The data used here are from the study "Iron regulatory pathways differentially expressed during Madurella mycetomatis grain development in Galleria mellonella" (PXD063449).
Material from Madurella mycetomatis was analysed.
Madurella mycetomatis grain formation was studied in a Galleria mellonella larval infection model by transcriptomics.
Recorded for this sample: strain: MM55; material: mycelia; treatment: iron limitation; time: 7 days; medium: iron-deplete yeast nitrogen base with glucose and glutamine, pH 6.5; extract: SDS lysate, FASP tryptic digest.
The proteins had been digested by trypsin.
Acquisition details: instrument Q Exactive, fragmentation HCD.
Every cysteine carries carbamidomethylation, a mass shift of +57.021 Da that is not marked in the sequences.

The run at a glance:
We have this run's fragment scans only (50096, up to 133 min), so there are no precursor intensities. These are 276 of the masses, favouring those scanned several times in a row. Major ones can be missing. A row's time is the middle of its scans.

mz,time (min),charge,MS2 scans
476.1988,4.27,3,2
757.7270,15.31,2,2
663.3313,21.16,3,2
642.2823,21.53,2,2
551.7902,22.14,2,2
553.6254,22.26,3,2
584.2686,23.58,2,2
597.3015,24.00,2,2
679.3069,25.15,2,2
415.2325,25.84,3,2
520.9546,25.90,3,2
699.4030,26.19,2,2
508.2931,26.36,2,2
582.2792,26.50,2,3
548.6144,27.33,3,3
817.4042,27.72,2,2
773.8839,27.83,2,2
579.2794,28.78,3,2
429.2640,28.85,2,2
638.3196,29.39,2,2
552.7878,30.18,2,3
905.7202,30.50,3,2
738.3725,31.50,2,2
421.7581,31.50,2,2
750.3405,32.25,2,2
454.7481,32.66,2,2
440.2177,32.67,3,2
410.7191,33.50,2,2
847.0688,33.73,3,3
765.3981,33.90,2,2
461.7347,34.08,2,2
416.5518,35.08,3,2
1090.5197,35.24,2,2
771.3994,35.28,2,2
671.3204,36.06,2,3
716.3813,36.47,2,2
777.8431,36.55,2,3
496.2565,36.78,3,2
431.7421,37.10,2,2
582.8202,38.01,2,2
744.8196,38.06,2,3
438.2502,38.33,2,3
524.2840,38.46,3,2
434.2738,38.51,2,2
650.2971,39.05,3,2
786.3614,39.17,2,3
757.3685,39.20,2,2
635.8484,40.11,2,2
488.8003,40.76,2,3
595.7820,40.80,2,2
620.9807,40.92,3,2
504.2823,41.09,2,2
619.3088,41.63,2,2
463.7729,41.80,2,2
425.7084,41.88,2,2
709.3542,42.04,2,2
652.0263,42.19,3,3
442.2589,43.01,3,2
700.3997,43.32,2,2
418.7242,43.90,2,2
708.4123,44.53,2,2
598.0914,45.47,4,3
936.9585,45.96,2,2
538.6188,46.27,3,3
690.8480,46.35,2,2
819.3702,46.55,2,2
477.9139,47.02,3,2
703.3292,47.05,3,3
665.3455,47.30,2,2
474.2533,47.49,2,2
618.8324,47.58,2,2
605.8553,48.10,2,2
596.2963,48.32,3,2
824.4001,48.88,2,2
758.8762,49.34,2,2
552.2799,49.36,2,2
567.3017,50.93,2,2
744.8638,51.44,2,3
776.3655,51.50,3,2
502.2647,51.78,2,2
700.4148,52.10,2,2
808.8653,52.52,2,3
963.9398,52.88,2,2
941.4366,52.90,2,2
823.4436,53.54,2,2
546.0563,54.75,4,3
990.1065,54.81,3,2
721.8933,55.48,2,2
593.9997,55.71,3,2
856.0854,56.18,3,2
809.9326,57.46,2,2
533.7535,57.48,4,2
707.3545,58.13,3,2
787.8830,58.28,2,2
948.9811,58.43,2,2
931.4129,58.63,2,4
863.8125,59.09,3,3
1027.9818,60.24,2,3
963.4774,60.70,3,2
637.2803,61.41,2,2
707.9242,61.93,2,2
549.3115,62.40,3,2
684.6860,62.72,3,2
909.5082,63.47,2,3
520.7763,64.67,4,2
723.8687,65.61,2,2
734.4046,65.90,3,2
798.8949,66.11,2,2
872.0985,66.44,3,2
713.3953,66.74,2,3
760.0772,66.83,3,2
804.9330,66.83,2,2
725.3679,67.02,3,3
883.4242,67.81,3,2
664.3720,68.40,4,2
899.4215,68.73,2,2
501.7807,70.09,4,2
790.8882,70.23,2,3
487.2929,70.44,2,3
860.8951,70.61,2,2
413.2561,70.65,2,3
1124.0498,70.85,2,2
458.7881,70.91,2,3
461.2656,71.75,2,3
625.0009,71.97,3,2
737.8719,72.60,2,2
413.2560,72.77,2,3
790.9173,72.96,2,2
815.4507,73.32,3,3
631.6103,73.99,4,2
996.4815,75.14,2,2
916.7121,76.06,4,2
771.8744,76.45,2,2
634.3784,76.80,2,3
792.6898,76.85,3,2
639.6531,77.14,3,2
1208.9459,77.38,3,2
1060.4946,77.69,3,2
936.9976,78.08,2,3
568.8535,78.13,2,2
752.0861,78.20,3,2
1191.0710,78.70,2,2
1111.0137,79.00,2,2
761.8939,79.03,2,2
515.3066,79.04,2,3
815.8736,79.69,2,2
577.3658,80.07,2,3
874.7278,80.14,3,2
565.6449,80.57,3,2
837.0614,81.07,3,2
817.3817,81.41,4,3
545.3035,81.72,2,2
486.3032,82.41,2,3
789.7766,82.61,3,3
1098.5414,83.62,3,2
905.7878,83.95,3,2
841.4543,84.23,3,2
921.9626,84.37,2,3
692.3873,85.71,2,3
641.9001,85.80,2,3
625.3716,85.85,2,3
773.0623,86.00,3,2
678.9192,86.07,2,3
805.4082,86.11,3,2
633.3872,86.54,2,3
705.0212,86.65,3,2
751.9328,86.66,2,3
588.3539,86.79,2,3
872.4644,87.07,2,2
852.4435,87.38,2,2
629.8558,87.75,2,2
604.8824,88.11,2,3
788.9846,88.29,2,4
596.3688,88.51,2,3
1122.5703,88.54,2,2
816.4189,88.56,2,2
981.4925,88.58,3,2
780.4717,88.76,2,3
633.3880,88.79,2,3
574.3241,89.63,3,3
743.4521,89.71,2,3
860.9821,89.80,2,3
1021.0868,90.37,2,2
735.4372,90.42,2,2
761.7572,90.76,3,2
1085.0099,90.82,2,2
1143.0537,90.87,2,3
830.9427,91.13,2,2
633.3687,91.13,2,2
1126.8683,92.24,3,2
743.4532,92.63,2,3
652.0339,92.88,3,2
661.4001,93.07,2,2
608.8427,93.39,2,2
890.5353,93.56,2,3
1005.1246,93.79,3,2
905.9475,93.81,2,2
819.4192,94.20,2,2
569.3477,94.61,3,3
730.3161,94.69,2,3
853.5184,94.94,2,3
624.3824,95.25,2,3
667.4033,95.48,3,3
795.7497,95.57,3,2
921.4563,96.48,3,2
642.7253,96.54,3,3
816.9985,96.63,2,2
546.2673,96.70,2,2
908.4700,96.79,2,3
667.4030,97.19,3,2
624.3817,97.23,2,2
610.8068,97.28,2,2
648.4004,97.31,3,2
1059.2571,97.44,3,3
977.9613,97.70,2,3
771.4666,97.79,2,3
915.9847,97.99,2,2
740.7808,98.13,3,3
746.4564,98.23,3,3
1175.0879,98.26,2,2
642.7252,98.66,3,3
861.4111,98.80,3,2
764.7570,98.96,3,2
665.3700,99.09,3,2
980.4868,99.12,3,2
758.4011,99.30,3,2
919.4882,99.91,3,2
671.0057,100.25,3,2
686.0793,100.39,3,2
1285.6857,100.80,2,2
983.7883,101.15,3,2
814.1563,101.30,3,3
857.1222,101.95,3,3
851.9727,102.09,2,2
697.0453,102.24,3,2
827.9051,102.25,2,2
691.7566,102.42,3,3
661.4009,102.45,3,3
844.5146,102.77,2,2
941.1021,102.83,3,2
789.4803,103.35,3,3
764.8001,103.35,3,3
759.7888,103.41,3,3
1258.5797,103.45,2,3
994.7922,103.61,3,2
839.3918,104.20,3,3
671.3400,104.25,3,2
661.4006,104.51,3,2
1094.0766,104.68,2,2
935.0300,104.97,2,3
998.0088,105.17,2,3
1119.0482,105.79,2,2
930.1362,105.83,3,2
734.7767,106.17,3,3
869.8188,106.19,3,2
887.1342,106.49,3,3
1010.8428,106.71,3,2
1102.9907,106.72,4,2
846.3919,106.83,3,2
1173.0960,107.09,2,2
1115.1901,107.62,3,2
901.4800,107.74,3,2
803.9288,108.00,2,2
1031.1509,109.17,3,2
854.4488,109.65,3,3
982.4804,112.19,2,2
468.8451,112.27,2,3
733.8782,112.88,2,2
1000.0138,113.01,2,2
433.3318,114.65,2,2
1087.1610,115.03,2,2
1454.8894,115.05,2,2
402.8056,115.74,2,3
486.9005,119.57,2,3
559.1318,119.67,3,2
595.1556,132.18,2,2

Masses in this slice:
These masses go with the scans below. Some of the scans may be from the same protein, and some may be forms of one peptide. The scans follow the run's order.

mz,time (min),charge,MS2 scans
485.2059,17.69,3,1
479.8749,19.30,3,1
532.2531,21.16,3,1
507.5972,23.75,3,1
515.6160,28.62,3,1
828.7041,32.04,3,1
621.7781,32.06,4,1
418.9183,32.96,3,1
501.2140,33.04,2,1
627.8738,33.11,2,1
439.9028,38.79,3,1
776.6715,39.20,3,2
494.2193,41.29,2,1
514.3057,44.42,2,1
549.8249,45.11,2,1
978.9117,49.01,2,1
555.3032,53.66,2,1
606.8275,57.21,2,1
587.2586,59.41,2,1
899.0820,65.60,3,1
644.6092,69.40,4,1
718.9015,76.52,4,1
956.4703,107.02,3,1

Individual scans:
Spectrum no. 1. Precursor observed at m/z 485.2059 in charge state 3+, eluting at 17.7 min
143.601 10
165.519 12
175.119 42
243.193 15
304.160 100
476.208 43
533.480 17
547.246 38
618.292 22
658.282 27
Peptide call: KM(+15.99)LDDCQAGDER (fairly confident)
Protein: Zuotin (MMYC01_206854, A0A175VZQ4)
Peak annotations:
y1+ 175.119
y2+ 304.160
y4+ 476.208
y5+ 547.246
y6-NH3+ 658.282

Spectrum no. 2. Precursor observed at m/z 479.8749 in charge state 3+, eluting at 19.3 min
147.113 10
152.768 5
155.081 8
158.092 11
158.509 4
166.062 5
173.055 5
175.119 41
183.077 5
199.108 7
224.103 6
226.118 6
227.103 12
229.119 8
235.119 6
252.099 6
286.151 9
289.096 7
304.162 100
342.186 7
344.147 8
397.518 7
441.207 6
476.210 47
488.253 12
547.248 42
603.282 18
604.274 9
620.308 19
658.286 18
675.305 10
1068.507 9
Against scan 1, the neutral mass is about 15.99 Da lighter. Recurring here: scan 1's y1+, y2+, y4+ and y5+.
Peptide call: KMLDDCQAGDER (confident)
Protein: Zuotin (MMYC01_206854, A0A175VZQ4)
Peak annotations:
y1+ 175.119
y2+ 304.162
y4+ 476.210
y5+ 547.248
y6+ 675.305
b4+ 488.253
b5+ 603.282
y1-NH3+ 158.092
y2-H2O+ 286.151
int GD 173.055
int LD 229.119
int CQ 289.096
int LDD 344.147

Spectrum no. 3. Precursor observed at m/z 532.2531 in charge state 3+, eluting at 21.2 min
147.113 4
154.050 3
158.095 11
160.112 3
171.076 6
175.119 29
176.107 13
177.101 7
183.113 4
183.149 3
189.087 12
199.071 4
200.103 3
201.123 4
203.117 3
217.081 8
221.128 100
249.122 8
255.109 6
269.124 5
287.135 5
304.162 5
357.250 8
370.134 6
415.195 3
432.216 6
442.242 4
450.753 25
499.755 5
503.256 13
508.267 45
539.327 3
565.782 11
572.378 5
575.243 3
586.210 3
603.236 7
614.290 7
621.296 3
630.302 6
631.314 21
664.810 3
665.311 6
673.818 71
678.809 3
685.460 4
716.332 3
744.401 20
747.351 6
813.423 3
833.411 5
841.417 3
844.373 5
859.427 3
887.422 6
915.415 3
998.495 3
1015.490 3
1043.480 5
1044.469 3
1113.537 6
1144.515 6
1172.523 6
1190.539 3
Peptide call: TFSEDDRIQAQER (confident)
Protein: Zuotin (MMYC01_206854, A0A175VZQ4)
Peak annotations:
y1+ 175.119
y2+ 304.162
y3+ 432.216
y4+ 503.256
y5+ 631.314
y6+ 744.401
y7++ 450.753
y8++ 508.267
y9++ 565.782
y10++ 630.302
y11++ 673.818
y12++ 747.351
b2+ 249.122
y1-NH3+ 158.095
y2-NH3+ 287.135
y3-NH3+ 415.195
y5-NH3+ 614.290
y7-NH3++ 442.242
y8-NH3+ 998.495
y8-NH3++ 499.755
y9-NH3+ 1113.537
y10-H2O++ 621.296
y11-H2O++ 664.810
y11-NH3++ 665.311
a2+ 221.128
int SE-CO 189.087
int SE-H2O 199.071
int QA 200.103
int SE 217.081

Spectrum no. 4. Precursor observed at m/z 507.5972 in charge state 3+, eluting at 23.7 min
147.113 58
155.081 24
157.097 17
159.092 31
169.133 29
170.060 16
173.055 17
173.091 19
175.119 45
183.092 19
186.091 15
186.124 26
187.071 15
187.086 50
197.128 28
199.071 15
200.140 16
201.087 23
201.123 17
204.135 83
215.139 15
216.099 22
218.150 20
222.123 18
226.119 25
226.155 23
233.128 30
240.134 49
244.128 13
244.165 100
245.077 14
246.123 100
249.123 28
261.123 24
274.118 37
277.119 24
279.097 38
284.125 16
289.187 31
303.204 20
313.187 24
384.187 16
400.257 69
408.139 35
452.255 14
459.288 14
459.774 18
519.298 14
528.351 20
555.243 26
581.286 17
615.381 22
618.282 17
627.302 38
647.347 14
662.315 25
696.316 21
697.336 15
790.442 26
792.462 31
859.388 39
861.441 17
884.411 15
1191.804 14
Peptide call: SWEAEKDFKPVGK (confident)
Protein: Zuotin (MMYC01_206854, A0A175VZQ4)
Peak annotations:
y1+ 147.113
y2+ 204.135
y3+ 303.204
y4+ 400.257
y5+ 528.351
y7+ 790.442
y8++ 459.774
b2+ 274.118
y2-H2O+ 186.124
a2+ 246.123
W immonium 159.092

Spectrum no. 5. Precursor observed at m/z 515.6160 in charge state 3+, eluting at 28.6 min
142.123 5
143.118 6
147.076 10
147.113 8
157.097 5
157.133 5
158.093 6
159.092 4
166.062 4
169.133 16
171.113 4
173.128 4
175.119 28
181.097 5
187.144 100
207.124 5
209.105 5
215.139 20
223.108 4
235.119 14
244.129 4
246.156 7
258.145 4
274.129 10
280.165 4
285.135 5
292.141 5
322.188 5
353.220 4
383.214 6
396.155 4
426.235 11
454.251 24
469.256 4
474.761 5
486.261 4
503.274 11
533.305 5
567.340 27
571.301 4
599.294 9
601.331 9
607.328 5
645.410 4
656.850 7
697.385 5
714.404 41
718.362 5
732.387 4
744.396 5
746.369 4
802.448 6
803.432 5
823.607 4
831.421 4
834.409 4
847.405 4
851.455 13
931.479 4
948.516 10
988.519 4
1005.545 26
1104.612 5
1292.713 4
Peptide call: TLEPVGPHFLAHAR (confident)
Protein: Zuotin (MMYC01_206854, A0A175VZQ4)
Peak annotations:
y1+ 175.119
y2+ 246.156
y3+ 383.214
y4+ 454.251
y5+ 567.340
y6+ 714.404
y7+ 851.455
y7++ 426.235
y8+ 948.516
y8++ 474.761
y9+ 1005.545
y9++ 503.274
y10+ 1104.612
y11++ 601.331
b2+ 215.139
y1-NH3+ 158.093
y6-NH3+ 697.385
y8-NH3+ 931.479
y9-NH3+ 988.519
y12-H2O++ 656.850
a2+ 187.144
int VG 157.097
int PH-CO 207.124
int AH 209.105
int PH 235.119
int HF 285.135
int GPH 292.141
int LAH 322.188
int HFLA 469.256

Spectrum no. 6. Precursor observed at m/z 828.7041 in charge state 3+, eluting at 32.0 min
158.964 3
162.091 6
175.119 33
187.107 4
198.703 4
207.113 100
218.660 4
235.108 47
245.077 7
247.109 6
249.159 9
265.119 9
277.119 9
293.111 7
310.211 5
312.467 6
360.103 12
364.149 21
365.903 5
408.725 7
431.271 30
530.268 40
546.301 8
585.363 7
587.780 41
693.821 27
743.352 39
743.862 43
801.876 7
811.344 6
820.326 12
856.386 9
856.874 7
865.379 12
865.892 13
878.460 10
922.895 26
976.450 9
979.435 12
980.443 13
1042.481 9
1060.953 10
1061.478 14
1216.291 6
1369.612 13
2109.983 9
Peptide call: SFEYLDEDVPDDNENRDQKR (confident)
Protein: Zuotin (MMYC01_206854, A0A175VZQ4)
Peak annotations:
y1+ 175.119
y3+ 431.271
y4+ 546.301
y6++ 408.725
y8++ 530.268
y9++ 587.780
y11++ 693.821
y12++ 743.352
y14++ 865.379
y15++ 922.895
y16++ 979.435
b2+ 235.108
b3+ 364.149
y11-NH3+ 1369.612
y14-H2O++ 856.386
y14-NH3++ 856.874
a2+ 207.113
int DE 245.077
int EY-CO 265.119
int FE 277.119
int EY 293.111
int DED 360.103

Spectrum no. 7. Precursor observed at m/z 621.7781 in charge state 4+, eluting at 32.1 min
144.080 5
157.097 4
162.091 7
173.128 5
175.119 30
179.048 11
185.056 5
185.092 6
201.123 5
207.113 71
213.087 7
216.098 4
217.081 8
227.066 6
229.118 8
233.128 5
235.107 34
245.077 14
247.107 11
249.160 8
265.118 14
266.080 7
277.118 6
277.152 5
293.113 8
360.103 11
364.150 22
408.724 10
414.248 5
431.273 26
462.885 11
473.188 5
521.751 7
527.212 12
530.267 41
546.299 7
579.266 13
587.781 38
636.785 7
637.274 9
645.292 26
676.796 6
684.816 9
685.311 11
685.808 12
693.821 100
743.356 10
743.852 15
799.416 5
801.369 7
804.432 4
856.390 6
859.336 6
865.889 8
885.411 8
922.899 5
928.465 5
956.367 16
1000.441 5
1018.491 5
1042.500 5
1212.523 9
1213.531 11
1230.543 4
Same neutral mass as scan 6, in a different charge state and at about the same time. Shared peaks include that scan's y3+, y4+, y6++, y8++, y9++, y11++, y12++ and y15++.
Peptide call: SFEYLDEDVPDDNENRDQKR (confident)
Protein: Zuotin (MMYC01_206854, A0A175VZQ4)
Peak annotations:
y1+ 175.119
y3+ 431.273
y4+ 546.299
y6++ 408.724
y8++ 530.267
y9++ 587.781
y10++ 645.292
y11++ 693.821
y11+++ 462.885
y12++ 743.356
y15++ 922.899
b2+ 235.107
b3+ 364.150
b4+ 527.212
y3-NH3+ 414.248
y6-NH3+ 799.416
y7-NH3+ 928.465
y8-NH3+ 1042.500
y8-NH3++ 521.751
y9-NH3++ 579.266
y10-NH3++ 636.785
y11-H2O++ 684.816
y11-NH3++ 685.311
y14-H2O++ 856.390
a2+ 207.113
int PD-CO 185.092
int LD-CO 201.123
int PD 213.087
int DE-CO 217.081
int DE-H2O 227.066
int LD 229.118
int DE 245.077
int YL-CO 249.160
int EY-CO 265.118
int FE 277.118
int YL 277.152
int EY 293.113
int DED 360.103
int LDED 473.188
y11-NH3++ 13C 685.808
y12++ 13C 743.852

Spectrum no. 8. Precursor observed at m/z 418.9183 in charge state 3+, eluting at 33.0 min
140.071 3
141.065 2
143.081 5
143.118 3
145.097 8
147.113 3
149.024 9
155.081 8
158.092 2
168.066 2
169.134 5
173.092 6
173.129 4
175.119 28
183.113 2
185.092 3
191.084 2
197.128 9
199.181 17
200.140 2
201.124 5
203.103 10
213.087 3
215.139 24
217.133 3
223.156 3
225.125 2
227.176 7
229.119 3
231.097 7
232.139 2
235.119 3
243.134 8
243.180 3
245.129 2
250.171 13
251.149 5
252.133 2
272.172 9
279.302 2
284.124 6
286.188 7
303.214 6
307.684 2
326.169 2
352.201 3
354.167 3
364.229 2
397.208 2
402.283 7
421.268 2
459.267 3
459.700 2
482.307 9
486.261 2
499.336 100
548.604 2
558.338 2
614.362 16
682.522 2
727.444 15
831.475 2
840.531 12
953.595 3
Peptide call: ATEILLDPVKR (confident)
Protein: Zuotin (MMYC01_206854, A0A175VZQ4)
Peak annotations:
y1+ 175.119
y2+ 303.214
y3+ 402.283
y4+ 499.336
y4++ 250.171
y5+ 614.362
y5++ 307.684
y6+ 727.444
y6++ 364.229
y7+ 840.531
b2+ 173.092
y1-NH3+ 158.092
y2-NH3+ 286.188
y4-NH3+ 482.307
b2-H2O+ 155.081
b3-H2O+ 284.124
b4-H2O+ 397.208
a2+ 145.097
int PV-CO 169.134
int DP-CO 185.092
int PV 197.128
int IL-CO 199.181
int LD-CO 201.124
int TE-CO 203.103
int DP 213.087
int EI-CO 215.139
int EI-H2O 225.125
int IL 227.176
int LD 229.119
int TE 231.097
int EI 243.134
int LDP 326.169

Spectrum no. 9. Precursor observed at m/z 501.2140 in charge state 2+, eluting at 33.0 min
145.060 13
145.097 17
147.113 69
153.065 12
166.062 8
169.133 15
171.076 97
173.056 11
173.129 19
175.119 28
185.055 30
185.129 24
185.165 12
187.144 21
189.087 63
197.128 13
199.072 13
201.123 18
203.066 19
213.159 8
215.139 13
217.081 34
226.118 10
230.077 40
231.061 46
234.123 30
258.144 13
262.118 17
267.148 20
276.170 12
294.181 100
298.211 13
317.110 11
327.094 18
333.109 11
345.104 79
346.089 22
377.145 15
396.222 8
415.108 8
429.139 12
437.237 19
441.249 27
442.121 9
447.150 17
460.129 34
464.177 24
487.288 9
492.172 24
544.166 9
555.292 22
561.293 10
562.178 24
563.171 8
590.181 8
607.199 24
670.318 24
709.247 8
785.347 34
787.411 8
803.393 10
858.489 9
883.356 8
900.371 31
Peptide call: TDDDNFFK (confident)
Protein: Zuotin (MMYC01_206854, A0A175VZQ4)
Peak annotations:
y1+ 147.113
y2+ 294.181
y3+ 441.249
y4+ 555.292
y5+ 670.318
y6+ 785.347
y7+ 900.371
b2+ 217.081
y2-H2O+ 276.170
b2-H2O+ 199.072
a2+ 189.087
int DDN 345.104
int DDD 346.089
int DNF 377.145
int DDDN 460.129
int DDNF 492.172

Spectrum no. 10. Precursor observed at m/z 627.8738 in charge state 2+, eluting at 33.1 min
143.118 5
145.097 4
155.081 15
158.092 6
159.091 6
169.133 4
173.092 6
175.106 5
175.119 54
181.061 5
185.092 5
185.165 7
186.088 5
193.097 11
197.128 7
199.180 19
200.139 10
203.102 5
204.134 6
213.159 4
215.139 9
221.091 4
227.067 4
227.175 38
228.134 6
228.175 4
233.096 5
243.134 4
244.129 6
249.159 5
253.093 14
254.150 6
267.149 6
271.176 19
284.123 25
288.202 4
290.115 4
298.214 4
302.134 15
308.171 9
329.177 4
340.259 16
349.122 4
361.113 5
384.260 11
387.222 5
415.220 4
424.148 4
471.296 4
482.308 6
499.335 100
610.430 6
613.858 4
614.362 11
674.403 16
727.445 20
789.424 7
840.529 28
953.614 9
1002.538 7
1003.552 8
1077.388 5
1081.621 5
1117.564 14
The same neutral mass as scan 8, at another charge and at about the same time. Recurring here: scan 8's b2+, y1+, y4+, y5+, y6+ and y7+.
Peptide call: ATEILLDPVKR (confident)
Protein: Zuotin (MMYC01_206854, A0A175VZQ4)
Peak annotations:
y1+ 175.119
y4+ 499.335
y5+ 614.362
y6+ 727.445
y7+ 840.529
y8+ 953.614
b2+ 173.092
b3+ 302.134
b4+ 415.220
y1-NH3+ 158.092
y4-NH3+ 482.308
b2-H2O+ 155.081
b3-H2O+ 284.123
a2+ 145.097
a4+ 387.222
int PV-CO 169.133
int PV 197.128
int IL-CO 199.180
int EI-CO 215.139
int IL 227.175
int EI 243.134
int ILL 340.259
Probable second peptide in the scan: HDNVDLCIIR [z=2] - b2+ 253.093, y2+ 288.202, y5+ 674.403, y6+ 789.424, y8+ 1002.538, y9+ 1117.564

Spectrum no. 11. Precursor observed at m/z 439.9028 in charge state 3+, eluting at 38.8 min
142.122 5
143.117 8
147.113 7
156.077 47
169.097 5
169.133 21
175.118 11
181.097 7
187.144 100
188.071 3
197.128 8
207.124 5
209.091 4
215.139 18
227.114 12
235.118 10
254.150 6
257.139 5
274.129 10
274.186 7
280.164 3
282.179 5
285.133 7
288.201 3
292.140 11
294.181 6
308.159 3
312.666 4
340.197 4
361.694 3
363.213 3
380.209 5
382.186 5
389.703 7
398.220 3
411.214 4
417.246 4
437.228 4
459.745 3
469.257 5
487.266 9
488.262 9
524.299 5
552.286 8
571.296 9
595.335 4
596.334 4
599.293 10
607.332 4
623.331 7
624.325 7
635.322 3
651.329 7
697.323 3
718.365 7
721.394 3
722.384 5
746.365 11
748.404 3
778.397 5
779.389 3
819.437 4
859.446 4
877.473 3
Compared with scan 5, this peptide measures about 227.14 Da lighter. Shared peaks include scan 5's b2+. Shifted by that mass: that scan's y3+ to 156.077 (y1+ here), y4+ to 227.114 (y2+ here), y5+ to 340.197 (y3+ here), y6+ to 487.266 (y4+ here), y7+ to 624.325 (y5+ here).
Peptide call: TLEPVGPHFLAH (confident)
Protein: Zuotin (MMYC01_206854, A0A175VZQ4)
Peak annotations:
y1+ 156.077
y2+ 227.114
y3+ 340.197
y4+ 487.266
y5+ 624.325
y5++ 312.666
y7+ 778.397
y7++ 389.703
y8+ 877.473
y10++ 552.286
b2+ 215.139
y4-H2O+ 469.257
b2-H2O+ 197.128
a2+ 187.144
int PH-CO 207.124
int PH 235.118
int PVG 254.150
int HF-CO 257.139
int HF 285.133
int GPH 292.140
int PHF 382.186
int HFL 398.220
int PVGPH 488.262

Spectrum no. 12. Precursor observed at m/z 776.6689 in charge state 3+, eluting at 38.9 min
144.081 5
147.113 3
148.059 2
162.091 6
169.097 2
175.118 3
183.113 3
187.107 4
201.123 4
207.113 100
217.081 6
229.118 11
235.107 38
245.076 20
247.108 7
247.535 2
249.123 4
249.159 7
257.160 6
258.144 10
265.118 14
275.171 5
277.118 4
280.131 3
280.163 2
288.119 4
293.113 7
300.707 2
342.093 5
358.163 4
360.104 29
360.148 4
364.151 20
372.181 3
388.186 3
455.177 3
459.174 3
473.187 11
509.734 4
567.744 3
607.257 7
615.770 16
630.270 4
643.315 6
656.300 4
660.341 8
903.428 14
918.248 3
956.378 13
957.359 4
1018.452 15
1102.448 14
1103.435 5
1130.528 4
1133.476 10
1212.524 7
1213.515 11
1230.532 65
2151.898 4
Compared with scan 7, the neutral mass is about 156.10 Da lighter. Recurring here: that scan's b2+ and b3+. Shifted by that mass, divided by the ion's charge: that scan's y3+ to 275.171 (y2+ here), y9++ to 509.734 (y8++ here), y11++ to 615.770 (y10++ here).
Peptide call: SFEYLDEDVPDDNENRDQK (confident)
Protein: Zuotin (MMYC01_206854, A0A175VZQ4)
Peak annotations:
y1+ 147.113
y2+ 275.171
y5+ 660.341
y7+ 903.428
y8+ 1018.452
y8++ 509.734
y9+ 1133.476
y10+ 1230.532
y10++ 615.770
b2+ 235.107
b3+ 364.151
y2-H2O+ 257.160
y2-NH3+ 258.144
y5-NH3+ 643.315
y10-H2O+ 1212.524
y10-NH3+ 1213.515
y10-NH3++ 607.257
y11-H2O++ 656.300
a2+ 207.113
int LD-CO 201.123
int DE-CO 217.081
int LD 229.118
int DE 245.076
int FE-CO 249.123
int EY-CO 265.118
int FE 277.118
int EY 293.113
int DED-H2O 342.093
int LDE 358.163
int DED 360.104
int DEDV 459.174
int LDED 473.187

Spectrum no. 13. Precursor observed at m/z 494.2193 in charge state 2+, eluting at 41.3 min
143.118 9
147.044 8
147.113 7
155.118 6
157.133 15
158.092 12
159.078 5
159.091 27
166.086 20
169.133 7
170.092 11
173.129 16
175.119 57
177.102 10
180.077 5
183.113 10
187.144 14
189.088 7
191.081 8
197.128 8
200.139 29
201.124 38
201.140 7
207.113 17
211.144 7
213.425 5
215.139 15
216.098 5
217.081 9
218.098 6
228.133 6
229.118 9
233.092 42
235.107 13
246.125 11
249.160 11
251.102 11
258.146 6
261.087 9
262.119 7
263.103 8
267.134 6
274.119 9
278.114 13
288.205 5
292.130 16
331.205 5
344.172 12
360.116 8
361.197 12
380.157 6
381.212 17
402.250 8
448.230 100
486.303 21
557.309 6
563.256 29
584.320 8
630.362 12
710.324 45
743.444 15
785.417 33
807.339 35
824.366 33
Peptide call: YNFDSWR (confident)
Protein: Zuotin (MMYC01_206854, A0A175VZQ4)
Peak annotations:
y1+ 175.119
y2+ 361.197
y3+ 448.230
y4+ 563.256
y5+ 710.324
y6+ 824.366
b2+ 278.114
y1-NH3+ 158.092
y2-NH3+ 344.172
y6-NH3+ 807.339
b2-NH3+ 261.087
W immonium 159.091

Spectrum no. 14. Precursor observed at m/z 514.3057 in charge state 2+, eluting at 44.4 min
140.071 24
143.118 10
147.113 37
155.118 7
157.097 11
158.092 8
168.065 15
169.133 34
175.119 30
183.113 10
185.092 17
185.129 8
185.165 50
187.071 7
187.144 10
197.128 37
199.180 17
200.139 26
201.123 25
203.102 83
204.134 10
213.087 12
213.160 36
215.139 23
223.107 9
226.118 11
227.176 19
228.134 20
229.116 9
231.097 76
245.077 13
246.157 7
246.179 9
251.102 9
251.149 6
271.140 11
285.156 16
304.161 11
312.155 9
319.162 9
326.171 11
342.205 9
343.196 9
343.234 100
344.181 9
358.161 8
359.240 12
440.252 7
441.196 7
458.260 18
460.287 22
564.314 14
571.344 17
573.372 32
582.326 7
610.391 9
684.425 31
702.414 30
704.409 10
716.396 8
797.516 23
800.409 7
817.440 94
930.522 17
Peptide call: TEILLDPVK (confident)
Protein: Zuotin (MMYC01_206854, A0A175VZQ4)
Peak annotations:
y1+ 147.113
y2+ 246.179
y3+ 343.234
y4+ 458.260
y5+ 571.344
y6+ 684.425
y7+ 797.516
b2+ 231.097
b3+ 344.181
y4-H2O+ 440.252
b2-H2O+ 213.087
b3-H2O+ 326.171
a2+ 203.102
int DPV 312.155
int LLD 342.205

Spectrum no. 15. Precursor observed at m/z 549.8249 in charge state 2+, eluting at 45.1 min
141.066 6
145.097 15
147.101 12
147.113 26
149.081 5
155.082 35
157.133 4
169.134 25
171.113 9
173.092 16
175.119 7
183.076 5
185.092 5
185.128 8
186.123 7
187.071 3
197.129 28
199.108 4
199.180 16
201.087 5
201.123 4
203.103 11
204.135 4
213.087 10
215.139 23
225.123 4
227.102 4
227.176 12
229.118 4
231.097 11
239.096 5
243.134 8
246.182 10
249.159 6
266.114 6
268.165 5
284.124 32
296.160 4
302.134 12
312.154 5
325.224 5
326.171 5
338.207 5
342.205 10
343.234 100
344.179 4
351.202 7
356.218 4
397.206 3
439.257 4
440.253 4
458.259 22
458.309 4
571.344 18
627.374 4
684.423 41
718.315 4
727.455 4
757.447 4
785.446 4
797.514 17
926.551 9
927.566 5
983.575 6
Compared with scan 14, this peptide measures about 71.04 Da heavier. Shared peaks include scan 14's y1+, y2+, y3+, y4+, y5+, y6+ and y7+. Moved by the same mass: scan 14's b2+ to 302.134 (b3+ here).
Peptide call: ATEILLDPVK (confident)
Protein: Zuotin (MMYC01_206854, A0A175VZQ4)
Peak annotations:
y1+ 147.113
y2+ 246.182
y3+ 343.234
y4+ 458.259
y5+ 571.344
y6+ 684.423
y7+ 797.514
y8+ 926.551
b2+ 173.092
b3+ 302.134
y3-H2O+ 325.224
y4-H2O+ 440.253
b2-H2O+ 155.082
b3-H2O+ 284.124
b4-H2O+ 397.206
a2+ 145.097
int PV-CO 169.134
int DP-CO 185.092
int PV 197.129
int IL-CO 199.180
int LD-CO 201.123
int TE-CO 203.103
int DP 213.087
int EI-CO 215.139
int EI-H2O 225.123
int IL 227.176
int LD 229.118
int TE 231.097
int EI 243.134
int DPV 312.154
int LDP 326.171
int EIL-H2O 338.207
int LLD 342.205
int TEI 344.179
int EIL 356.218
int LLDP 439.257

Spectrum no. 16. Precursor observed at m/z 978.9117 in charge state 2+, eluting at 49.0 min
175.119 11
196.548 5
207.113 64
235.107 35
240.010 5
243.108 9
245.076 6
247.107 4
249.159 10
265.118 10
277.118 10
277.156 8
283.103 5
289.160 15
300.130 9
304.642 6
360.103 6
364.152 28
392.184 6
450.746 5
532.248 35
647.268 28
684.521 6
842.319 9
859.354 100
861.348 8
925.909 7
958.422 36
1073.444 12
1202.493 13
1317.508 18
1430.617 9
Against scan 12, this peptide measures about 371.18 Da lighter. Recurring here: scan 12's b2+ and b3+. Moved by the same mass: that scan's y5+ to 289.160 (y2+ here), y7+ to 532.248 (y4+ here), y8+ to 647.268 (y5+ here), y10+ to 859.354 (y7+ here).
Peptide call: SFEYLDEDVPDDNENR (confident)
Protein: Zuotin (MMYC01_206854, A0A175VZQ4)
Peak annotations:
y1+ 175.119
y2+ 289.160
y4+ 532.248
y5+ 647.268
y7+ 859.354
y8+ 958.422
y9+ 1073.444
y10+ 1202.493
y11+ 1317.508
y12+ 1430.617
b2+ 235.107
b3+ 364.152
y7-NH3+ 842.319
a2+ 207.113
int DE 245.076
int YL-CO 249.159
int FE 277.118
int YL 277.156
int DED 360.103
int YLD 392.184

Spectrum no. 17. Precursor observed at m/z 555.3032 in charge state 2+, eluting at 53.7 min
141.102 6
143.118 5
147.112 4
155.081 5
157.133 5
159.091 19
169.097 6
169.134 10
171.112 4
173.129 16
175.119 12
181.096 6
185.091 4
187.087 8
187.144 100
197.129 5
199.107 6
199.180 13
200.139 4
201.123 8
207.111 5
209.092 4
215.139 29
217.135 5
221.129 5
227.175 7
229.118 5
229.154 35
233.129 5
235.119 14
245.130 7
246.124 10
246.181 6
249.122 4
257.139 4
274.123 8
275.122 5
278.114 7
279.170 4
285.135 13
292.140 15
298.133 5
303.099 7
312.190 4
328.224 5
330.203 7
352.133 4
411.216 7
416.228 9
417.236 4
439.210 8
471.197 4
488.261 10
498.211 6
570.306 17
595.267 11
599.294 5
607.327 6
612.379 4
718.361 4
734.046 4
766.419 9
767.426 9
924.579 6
Against scan 11, this peptide measures about 208.09 Da lighter. Recurring here: scan 11's b2+. Shifted by that mass: that scan's y4+ to 279.170 (y2+ here), y5+ to 416.228 (y3+ here), y7+ to 570.306 (y5+ here).
Peptide call: TLEPVGPHFL (confident)
Protein: Zuotin (MMYC01_206854, A0A175VZQ4)
Peak annotations:
y2+ 279.170
y3+ 416.228
y5+ 570.306
y7+ 766.419
b2+ 215.139
b2-H2O+ 197.129
a2+ 187.144
int GPH 292.140
int GPHF 439.210
int PVGPH 488.261

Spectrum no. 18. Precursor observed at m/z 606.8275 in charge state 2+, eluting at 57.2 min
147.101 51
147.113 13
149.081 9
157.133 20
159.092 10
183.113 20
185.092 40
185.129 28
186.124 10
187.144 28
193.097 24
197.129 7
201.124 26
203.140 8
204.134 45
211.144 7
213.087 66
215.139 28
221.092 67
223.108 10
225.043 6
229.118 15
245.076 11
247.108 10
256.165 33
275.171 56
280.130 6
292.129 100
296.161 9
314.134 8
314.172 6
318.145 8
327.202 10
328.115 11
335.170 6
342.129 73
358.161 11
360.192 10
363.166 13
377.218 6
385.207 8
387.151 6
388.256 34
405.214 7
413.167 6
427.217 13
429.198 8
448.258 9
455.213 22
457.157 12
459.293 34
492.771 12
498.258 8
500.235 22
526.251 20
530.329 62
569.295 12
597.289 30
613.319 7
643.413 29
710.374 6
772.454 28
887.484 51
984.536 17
Peptide call: IDPDEIAALAGK (confident)
Protein: Zuotin (MMYC01_206854, A0A175VZQ4)
Peak annotations:
y1+ 147.113
y2+ 204.134
y3+ 275.171
y4+ 388.256
y5+ 459.293
y6+ 530.329
y7+ 643.413
y8+ 772.454
y9+ 887.484
y10+ 984.536
y10++ 492.771
b2+ 229.118
y2-H2O+ 186.124
a2+ 201.124
int IAA 256.165
int EIA-H2O 296.161
int EIA 314.172
int AALA 327.202
int DPD 328.115
int PDE 342.129
int DEI 358.161
int EIAA 385.207
int DEIA 429.198
int PDEI 455.213
int DPDE 457.157
int PDEIA 526.251
int PDEIAA 597.289

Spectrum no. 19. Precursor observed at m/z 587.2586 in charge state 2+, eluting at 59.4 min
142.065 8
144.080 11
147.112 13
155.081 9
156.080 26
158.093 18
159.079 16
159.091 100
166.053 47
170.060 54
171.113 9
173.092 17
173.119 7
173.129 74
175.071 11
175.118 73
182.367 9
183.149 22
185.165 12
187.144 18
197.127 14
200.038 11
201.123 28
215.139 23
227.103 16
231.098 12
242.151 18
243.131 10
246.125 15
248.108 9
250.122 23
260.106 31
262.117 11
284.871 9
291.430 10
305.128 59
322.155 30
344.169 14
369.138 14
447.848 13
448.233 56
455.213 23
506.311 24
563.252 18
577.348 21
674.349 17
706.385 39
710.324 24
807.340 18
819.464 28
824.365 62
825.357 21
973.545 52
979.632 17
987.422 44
Compared with scan 13, the neutral mass is about 186.08 Da heavier. The peaks in common include that scan's y1+, y3+, y4+, y5+ and y6+.
Peptide call: WYNFDSWR (confident)
Protein: Zuotin (MMYC01_206854, A0A175VZQ4)
Peak annotations:
y1+ 175.118
y3+ 448.233
y4+ 563.252
y5+ 710.324
y6+ 824.365
y7+ 987.422
y1-NH3+ 158.093
y2-NH3+ 344.169
y6-NH3+ 807.340
a2+ 322.155
W immonium 159.091

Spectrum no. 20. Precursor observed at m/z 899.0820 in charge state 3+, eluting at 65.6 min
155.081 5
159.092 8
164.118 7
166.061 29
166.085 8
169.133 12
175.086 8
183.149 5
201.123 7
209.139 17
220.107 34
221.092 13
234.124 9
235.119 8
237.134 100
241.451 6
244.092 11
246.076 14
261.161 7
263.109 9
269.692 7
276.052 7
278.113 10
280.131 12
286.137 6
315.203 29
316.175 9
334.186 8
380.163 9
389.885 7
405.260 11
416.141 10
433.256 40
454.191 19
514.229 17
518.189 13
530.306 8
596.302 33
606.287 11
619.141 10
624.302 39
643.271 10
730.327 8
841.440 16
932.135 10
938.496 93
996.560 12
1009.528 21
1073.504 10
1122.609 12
Peptide call: VHPVPPFGDENSTKEEVENFYNF (fairly confident)
Protein: Zuotin (MMYC01_206854, A0A175VZQ4)
Peak annotations:
y1+ 166.085
y2+ 280.131
b2+ 237.134
b3+ 334.186
b4+ 433.256
b5+ 530.306
b3-H2O+ 316.175
a2+ 209.139
a4+ 405.260
int GDEN 416.141
int PPFGD 514.229
int PPFGDE 643.271

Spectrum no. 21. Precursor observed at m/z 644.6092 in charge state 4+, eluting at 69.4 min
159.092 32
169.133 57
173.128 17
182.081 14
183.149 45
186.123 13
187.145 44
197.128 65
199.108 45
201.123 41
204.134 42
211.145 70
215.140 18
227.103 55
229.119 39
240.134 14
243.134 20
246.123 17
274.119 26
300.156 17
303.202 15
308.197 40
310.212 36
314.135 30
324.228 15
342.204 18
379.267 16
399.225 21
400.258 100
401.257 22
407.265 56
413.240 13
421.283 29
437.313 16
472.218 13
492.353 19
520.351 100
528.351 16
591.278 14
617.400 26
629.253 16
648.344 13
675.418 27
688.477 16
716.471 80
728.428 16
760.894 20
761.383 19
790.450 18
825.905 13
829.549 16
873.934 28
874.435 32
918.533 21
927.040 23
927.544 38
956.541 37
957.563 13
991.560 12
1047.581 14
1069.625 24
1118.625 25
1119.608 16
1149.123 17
Against scan 4, this peptide measures about 1054.64 Da heavier. Shared peaks include that scan's y2+, y3+, y4+, y5+ and y7+.
Peptide call: VPLPLPVLPESWEAEKDFKPVGK (confident)
Protein: Zuotin (MMYC01_206854, A0A175VZQ4)
Peak annotations:
y2+ 204.134
y3+ 303.202
y4+ 400.258
y5+ 528.351
y6+ 675.418
y7+ 790.450
y8+ 918.533
y9+ 1047.581
y10+ 1118.625
y13++ 760.894
y15++ 873.934
b2+ 197.128
b3+ 310.212
b4+ 407.265
b5+ 520.351
b6+ 617.400
b7+ 716.471
b8+ 829.549
y2-H2O+ 186.123
a2+ 169.133
a4+ 379.267
a5+ 492.353
a7+ 688.477
int PL-CO 183.149
int PE-CO 199.108
int PL 211.145
int PE 227.103
int SW-CO 246.123
int SW 274.119
int PLP 308.197
int PES 314.135
int LPL 324.228
int PLPL 421.283
int PESWE 629.253
W immonium 159.092
y15++ 13C 874.435

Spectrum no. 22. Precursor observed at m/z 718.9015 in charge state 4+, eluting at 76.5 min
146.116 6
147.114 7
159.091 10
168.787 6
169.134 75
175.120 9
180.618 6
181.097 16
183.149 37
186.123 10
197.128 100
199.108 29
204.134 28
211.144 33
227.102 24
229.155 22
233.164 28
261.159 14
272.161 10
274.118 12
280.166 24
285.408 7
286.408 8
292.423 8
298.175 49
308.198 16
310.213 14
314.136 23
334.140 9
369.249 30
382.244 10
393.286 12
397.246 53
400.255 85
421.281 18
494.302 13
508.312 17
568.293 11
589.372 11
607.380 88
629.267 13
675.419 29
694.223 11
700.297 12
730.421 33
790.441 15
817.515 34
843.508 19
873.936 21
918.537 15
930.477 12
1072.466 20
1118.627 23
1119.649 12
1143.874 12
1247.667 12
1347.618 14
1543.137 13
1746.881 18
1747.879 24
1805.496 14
Against scan 21, this peptide measures about 297.17 Da heavier. Shared peaks include that scan's y2+, y4+, y6+, y7+, y8+, y10+ and y15++. Moved by the same mass: that scan's b2+ to 494.302 (b5+ here), b3+ to 607.380 (b6+ here), b5+ to 817.515 (b8+ here).
Peptide call: PTVVPLPLPVLPESWEAEKDFKPVGK (confident)
Protein: Zuotin (MMYC01_206854, A0A175VZQ4)
Peak annotations:
y1+ 147.114
y2+ 204.134
y4+ 400.255
y6+ 675.419
y7+ 790.441
y8+ 918.537
y10+ 1118.627
y11+ 1247.667
y15+ 1746.881
y15++ 873.936
y16++ 930.477
b2+ 199.108
b3+ 298.175
b4+ 397.246
b5+ 494.302
b6+ 607.380
b8+ 817.515
y2-H2O+ 186.123
y4-H2O+ 382.244
b2-H2O+ 181.097
b3-H2O+ 280.166
b6-H2O+ 589.372
a4+ 369.249
int VP-CO 169.134
int PL-CO 183.149
int VP 197.128
int PL 211.144
int PE 227.102
int SW 274.118
int PLP 308.198
int VPL 310.213
int PES 314.136
int PLPL 421.281
int PESWEA 700.297
W immonium 159.091
y15+ 13C 1747.879

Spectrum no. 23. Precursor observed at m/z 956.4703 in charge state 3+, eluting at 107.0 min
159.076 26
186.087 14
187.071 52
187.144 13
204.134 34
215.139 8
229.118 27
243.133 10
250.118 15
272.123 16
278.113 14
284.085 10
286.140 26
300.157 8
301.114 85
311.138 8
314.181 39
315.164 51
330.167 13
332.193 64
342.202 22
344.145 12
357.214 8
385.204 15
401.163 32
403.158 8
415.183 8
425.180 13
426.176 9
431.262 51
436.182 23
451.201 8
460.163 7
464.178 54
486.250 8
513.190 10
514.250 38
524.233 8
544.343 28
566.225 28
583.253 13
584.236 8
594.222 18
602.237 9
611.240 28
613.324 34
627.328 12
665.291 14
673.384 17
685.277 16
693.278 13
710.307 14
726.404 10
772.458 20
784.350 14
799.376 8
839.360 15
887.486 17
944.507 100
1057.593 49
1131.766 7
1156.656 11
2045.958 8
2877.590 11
Peptide call: DANYFVEGDASAATIDAVLGDVELVQGK (confident)
Protein: Zuotin (MMYC01_206854, A0A175VZQ4)
Peak annotations:
y2+ 204.134
y3+ 332.193
y4+ 431.262
y5+ 544.343
y6+ 673.384
y7+ 772.458
y8+ 887.486
y9+ 944.507
y10+ 1057.593
y11+ 1156.656
b2+ 187.071
b3+ 301.114
b4+ 464.178
b5+ 611.240
b6+ 710.307
b7+ 839.360
y3-H2O+ 314.181
y3-NH3+ 315.164
b3-NH3+ 284.085
b5-NH3+ 594.222
b6-NH3+ 693.278
a2+ 159.076
a4+ 436.182
a5+ 583.253
int AN 186.087
int TI-CO 187.144
int TI 215.139
int VE 229.118
int EL 243.133
int NY-CO 250.118
int GDV 272.123
int NY 278.113
int VEG 286.140
int IDA 300.157
int YF 311.138
int TID 330.167
int VEL 342.202
int DVE 344.145
int AATI 357.214
int NYF 425.180

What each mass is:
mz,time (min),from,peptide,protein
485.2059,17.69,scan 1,KM(+15.99)LDDCQAGDER,Zuotin (A0A175VZQ4)
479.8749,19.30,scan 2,KMLDDCQAGDER,Zuotin (A0A175VZQ4)
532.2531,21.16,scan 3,TFSEDDRIQAQER,Zuotin (A0A175VZQ4)
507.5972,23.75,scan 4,SWEAEKDFKPVGK,Zuotin (A0A175VZQ4)
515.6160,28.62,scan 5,TLEPVGPHFLAHAR,Zuotin (A0A175VZQ4)
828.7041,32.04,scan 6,SFEYLDEDVPDDNENRDQKR,Zuotin (A0A175VZQ4)
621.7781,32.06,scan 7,SFEYLDEDVPDDNENRDQKR,Zuotin (A0A175VZQ4)
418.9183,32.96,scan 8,ATEILLDPVKR,Zuotin (A0A175VZQ4)
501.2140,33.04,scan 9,TDDDNFFK,Zuotin (A0A175VZQ4)
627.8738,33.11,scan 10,ATEILLDPVKR,Zuotin (A0A175VZQ4)
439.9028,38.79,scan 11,TLEPVGPHFLAH,Zuotin (A0A175VZQ4)
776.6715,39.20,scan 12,SFEYLDEDVPDDNENRDQK,Zuotin (A0A175VZQ4)
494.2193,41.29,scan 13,YNFDSWR,Zuotin (A0A175VZQ4)
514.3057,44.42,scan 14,TEILLDPVK,Zuotin (A0A175VZQ4)
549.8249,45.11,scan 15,ATEILLDPVK,Zuotin (A0A175VZQ4)
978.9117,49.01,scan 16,SFEYLDEDVPDDNENR,Zuotin (A0A175VZQ4)
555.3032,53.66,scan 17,TLEPVGPHFL,Zuotin (A0A175VZQ4)
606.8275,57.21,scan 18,IDPDEIAALAGK,Zuotin (A0A175VZQ4)
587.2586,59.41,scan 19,WYNFDSWR,Zuotin (A0A175VZQ4)
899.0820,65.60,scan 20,VHPVPPFGDENSTKEEVENFYNF,Zuotin (A0A175VZQ4)
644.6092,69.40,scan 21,VPLPLPVLPESWEAEKDFKPVGK,Zuotin (A0A175VZQ4)
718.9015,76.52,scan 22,PTVVPLPLPVLPESWEAEKDFKPVGK,Zuotin (A0A175VZQ4)
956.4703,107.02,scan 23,DANYFVEGDASAATIDAVLGDVELVQGK,Zuotin (A0A175VZQ4)

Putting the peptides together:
- Scans 1, 2, 3, 4, 5, 6, 7, 8, 9, 10, 11, 12, 13, 14, 15, 16, 17, 18, 19, 20, 21, 22 and 23: 20 peptides of Zuotin (MMYC01_206854, A0A175VZQ4). These scans cover residues 3-28, 38-51, 58-70, 143-150, 155-165, 207-257, 280-291 and 370-409 of its 446 residues.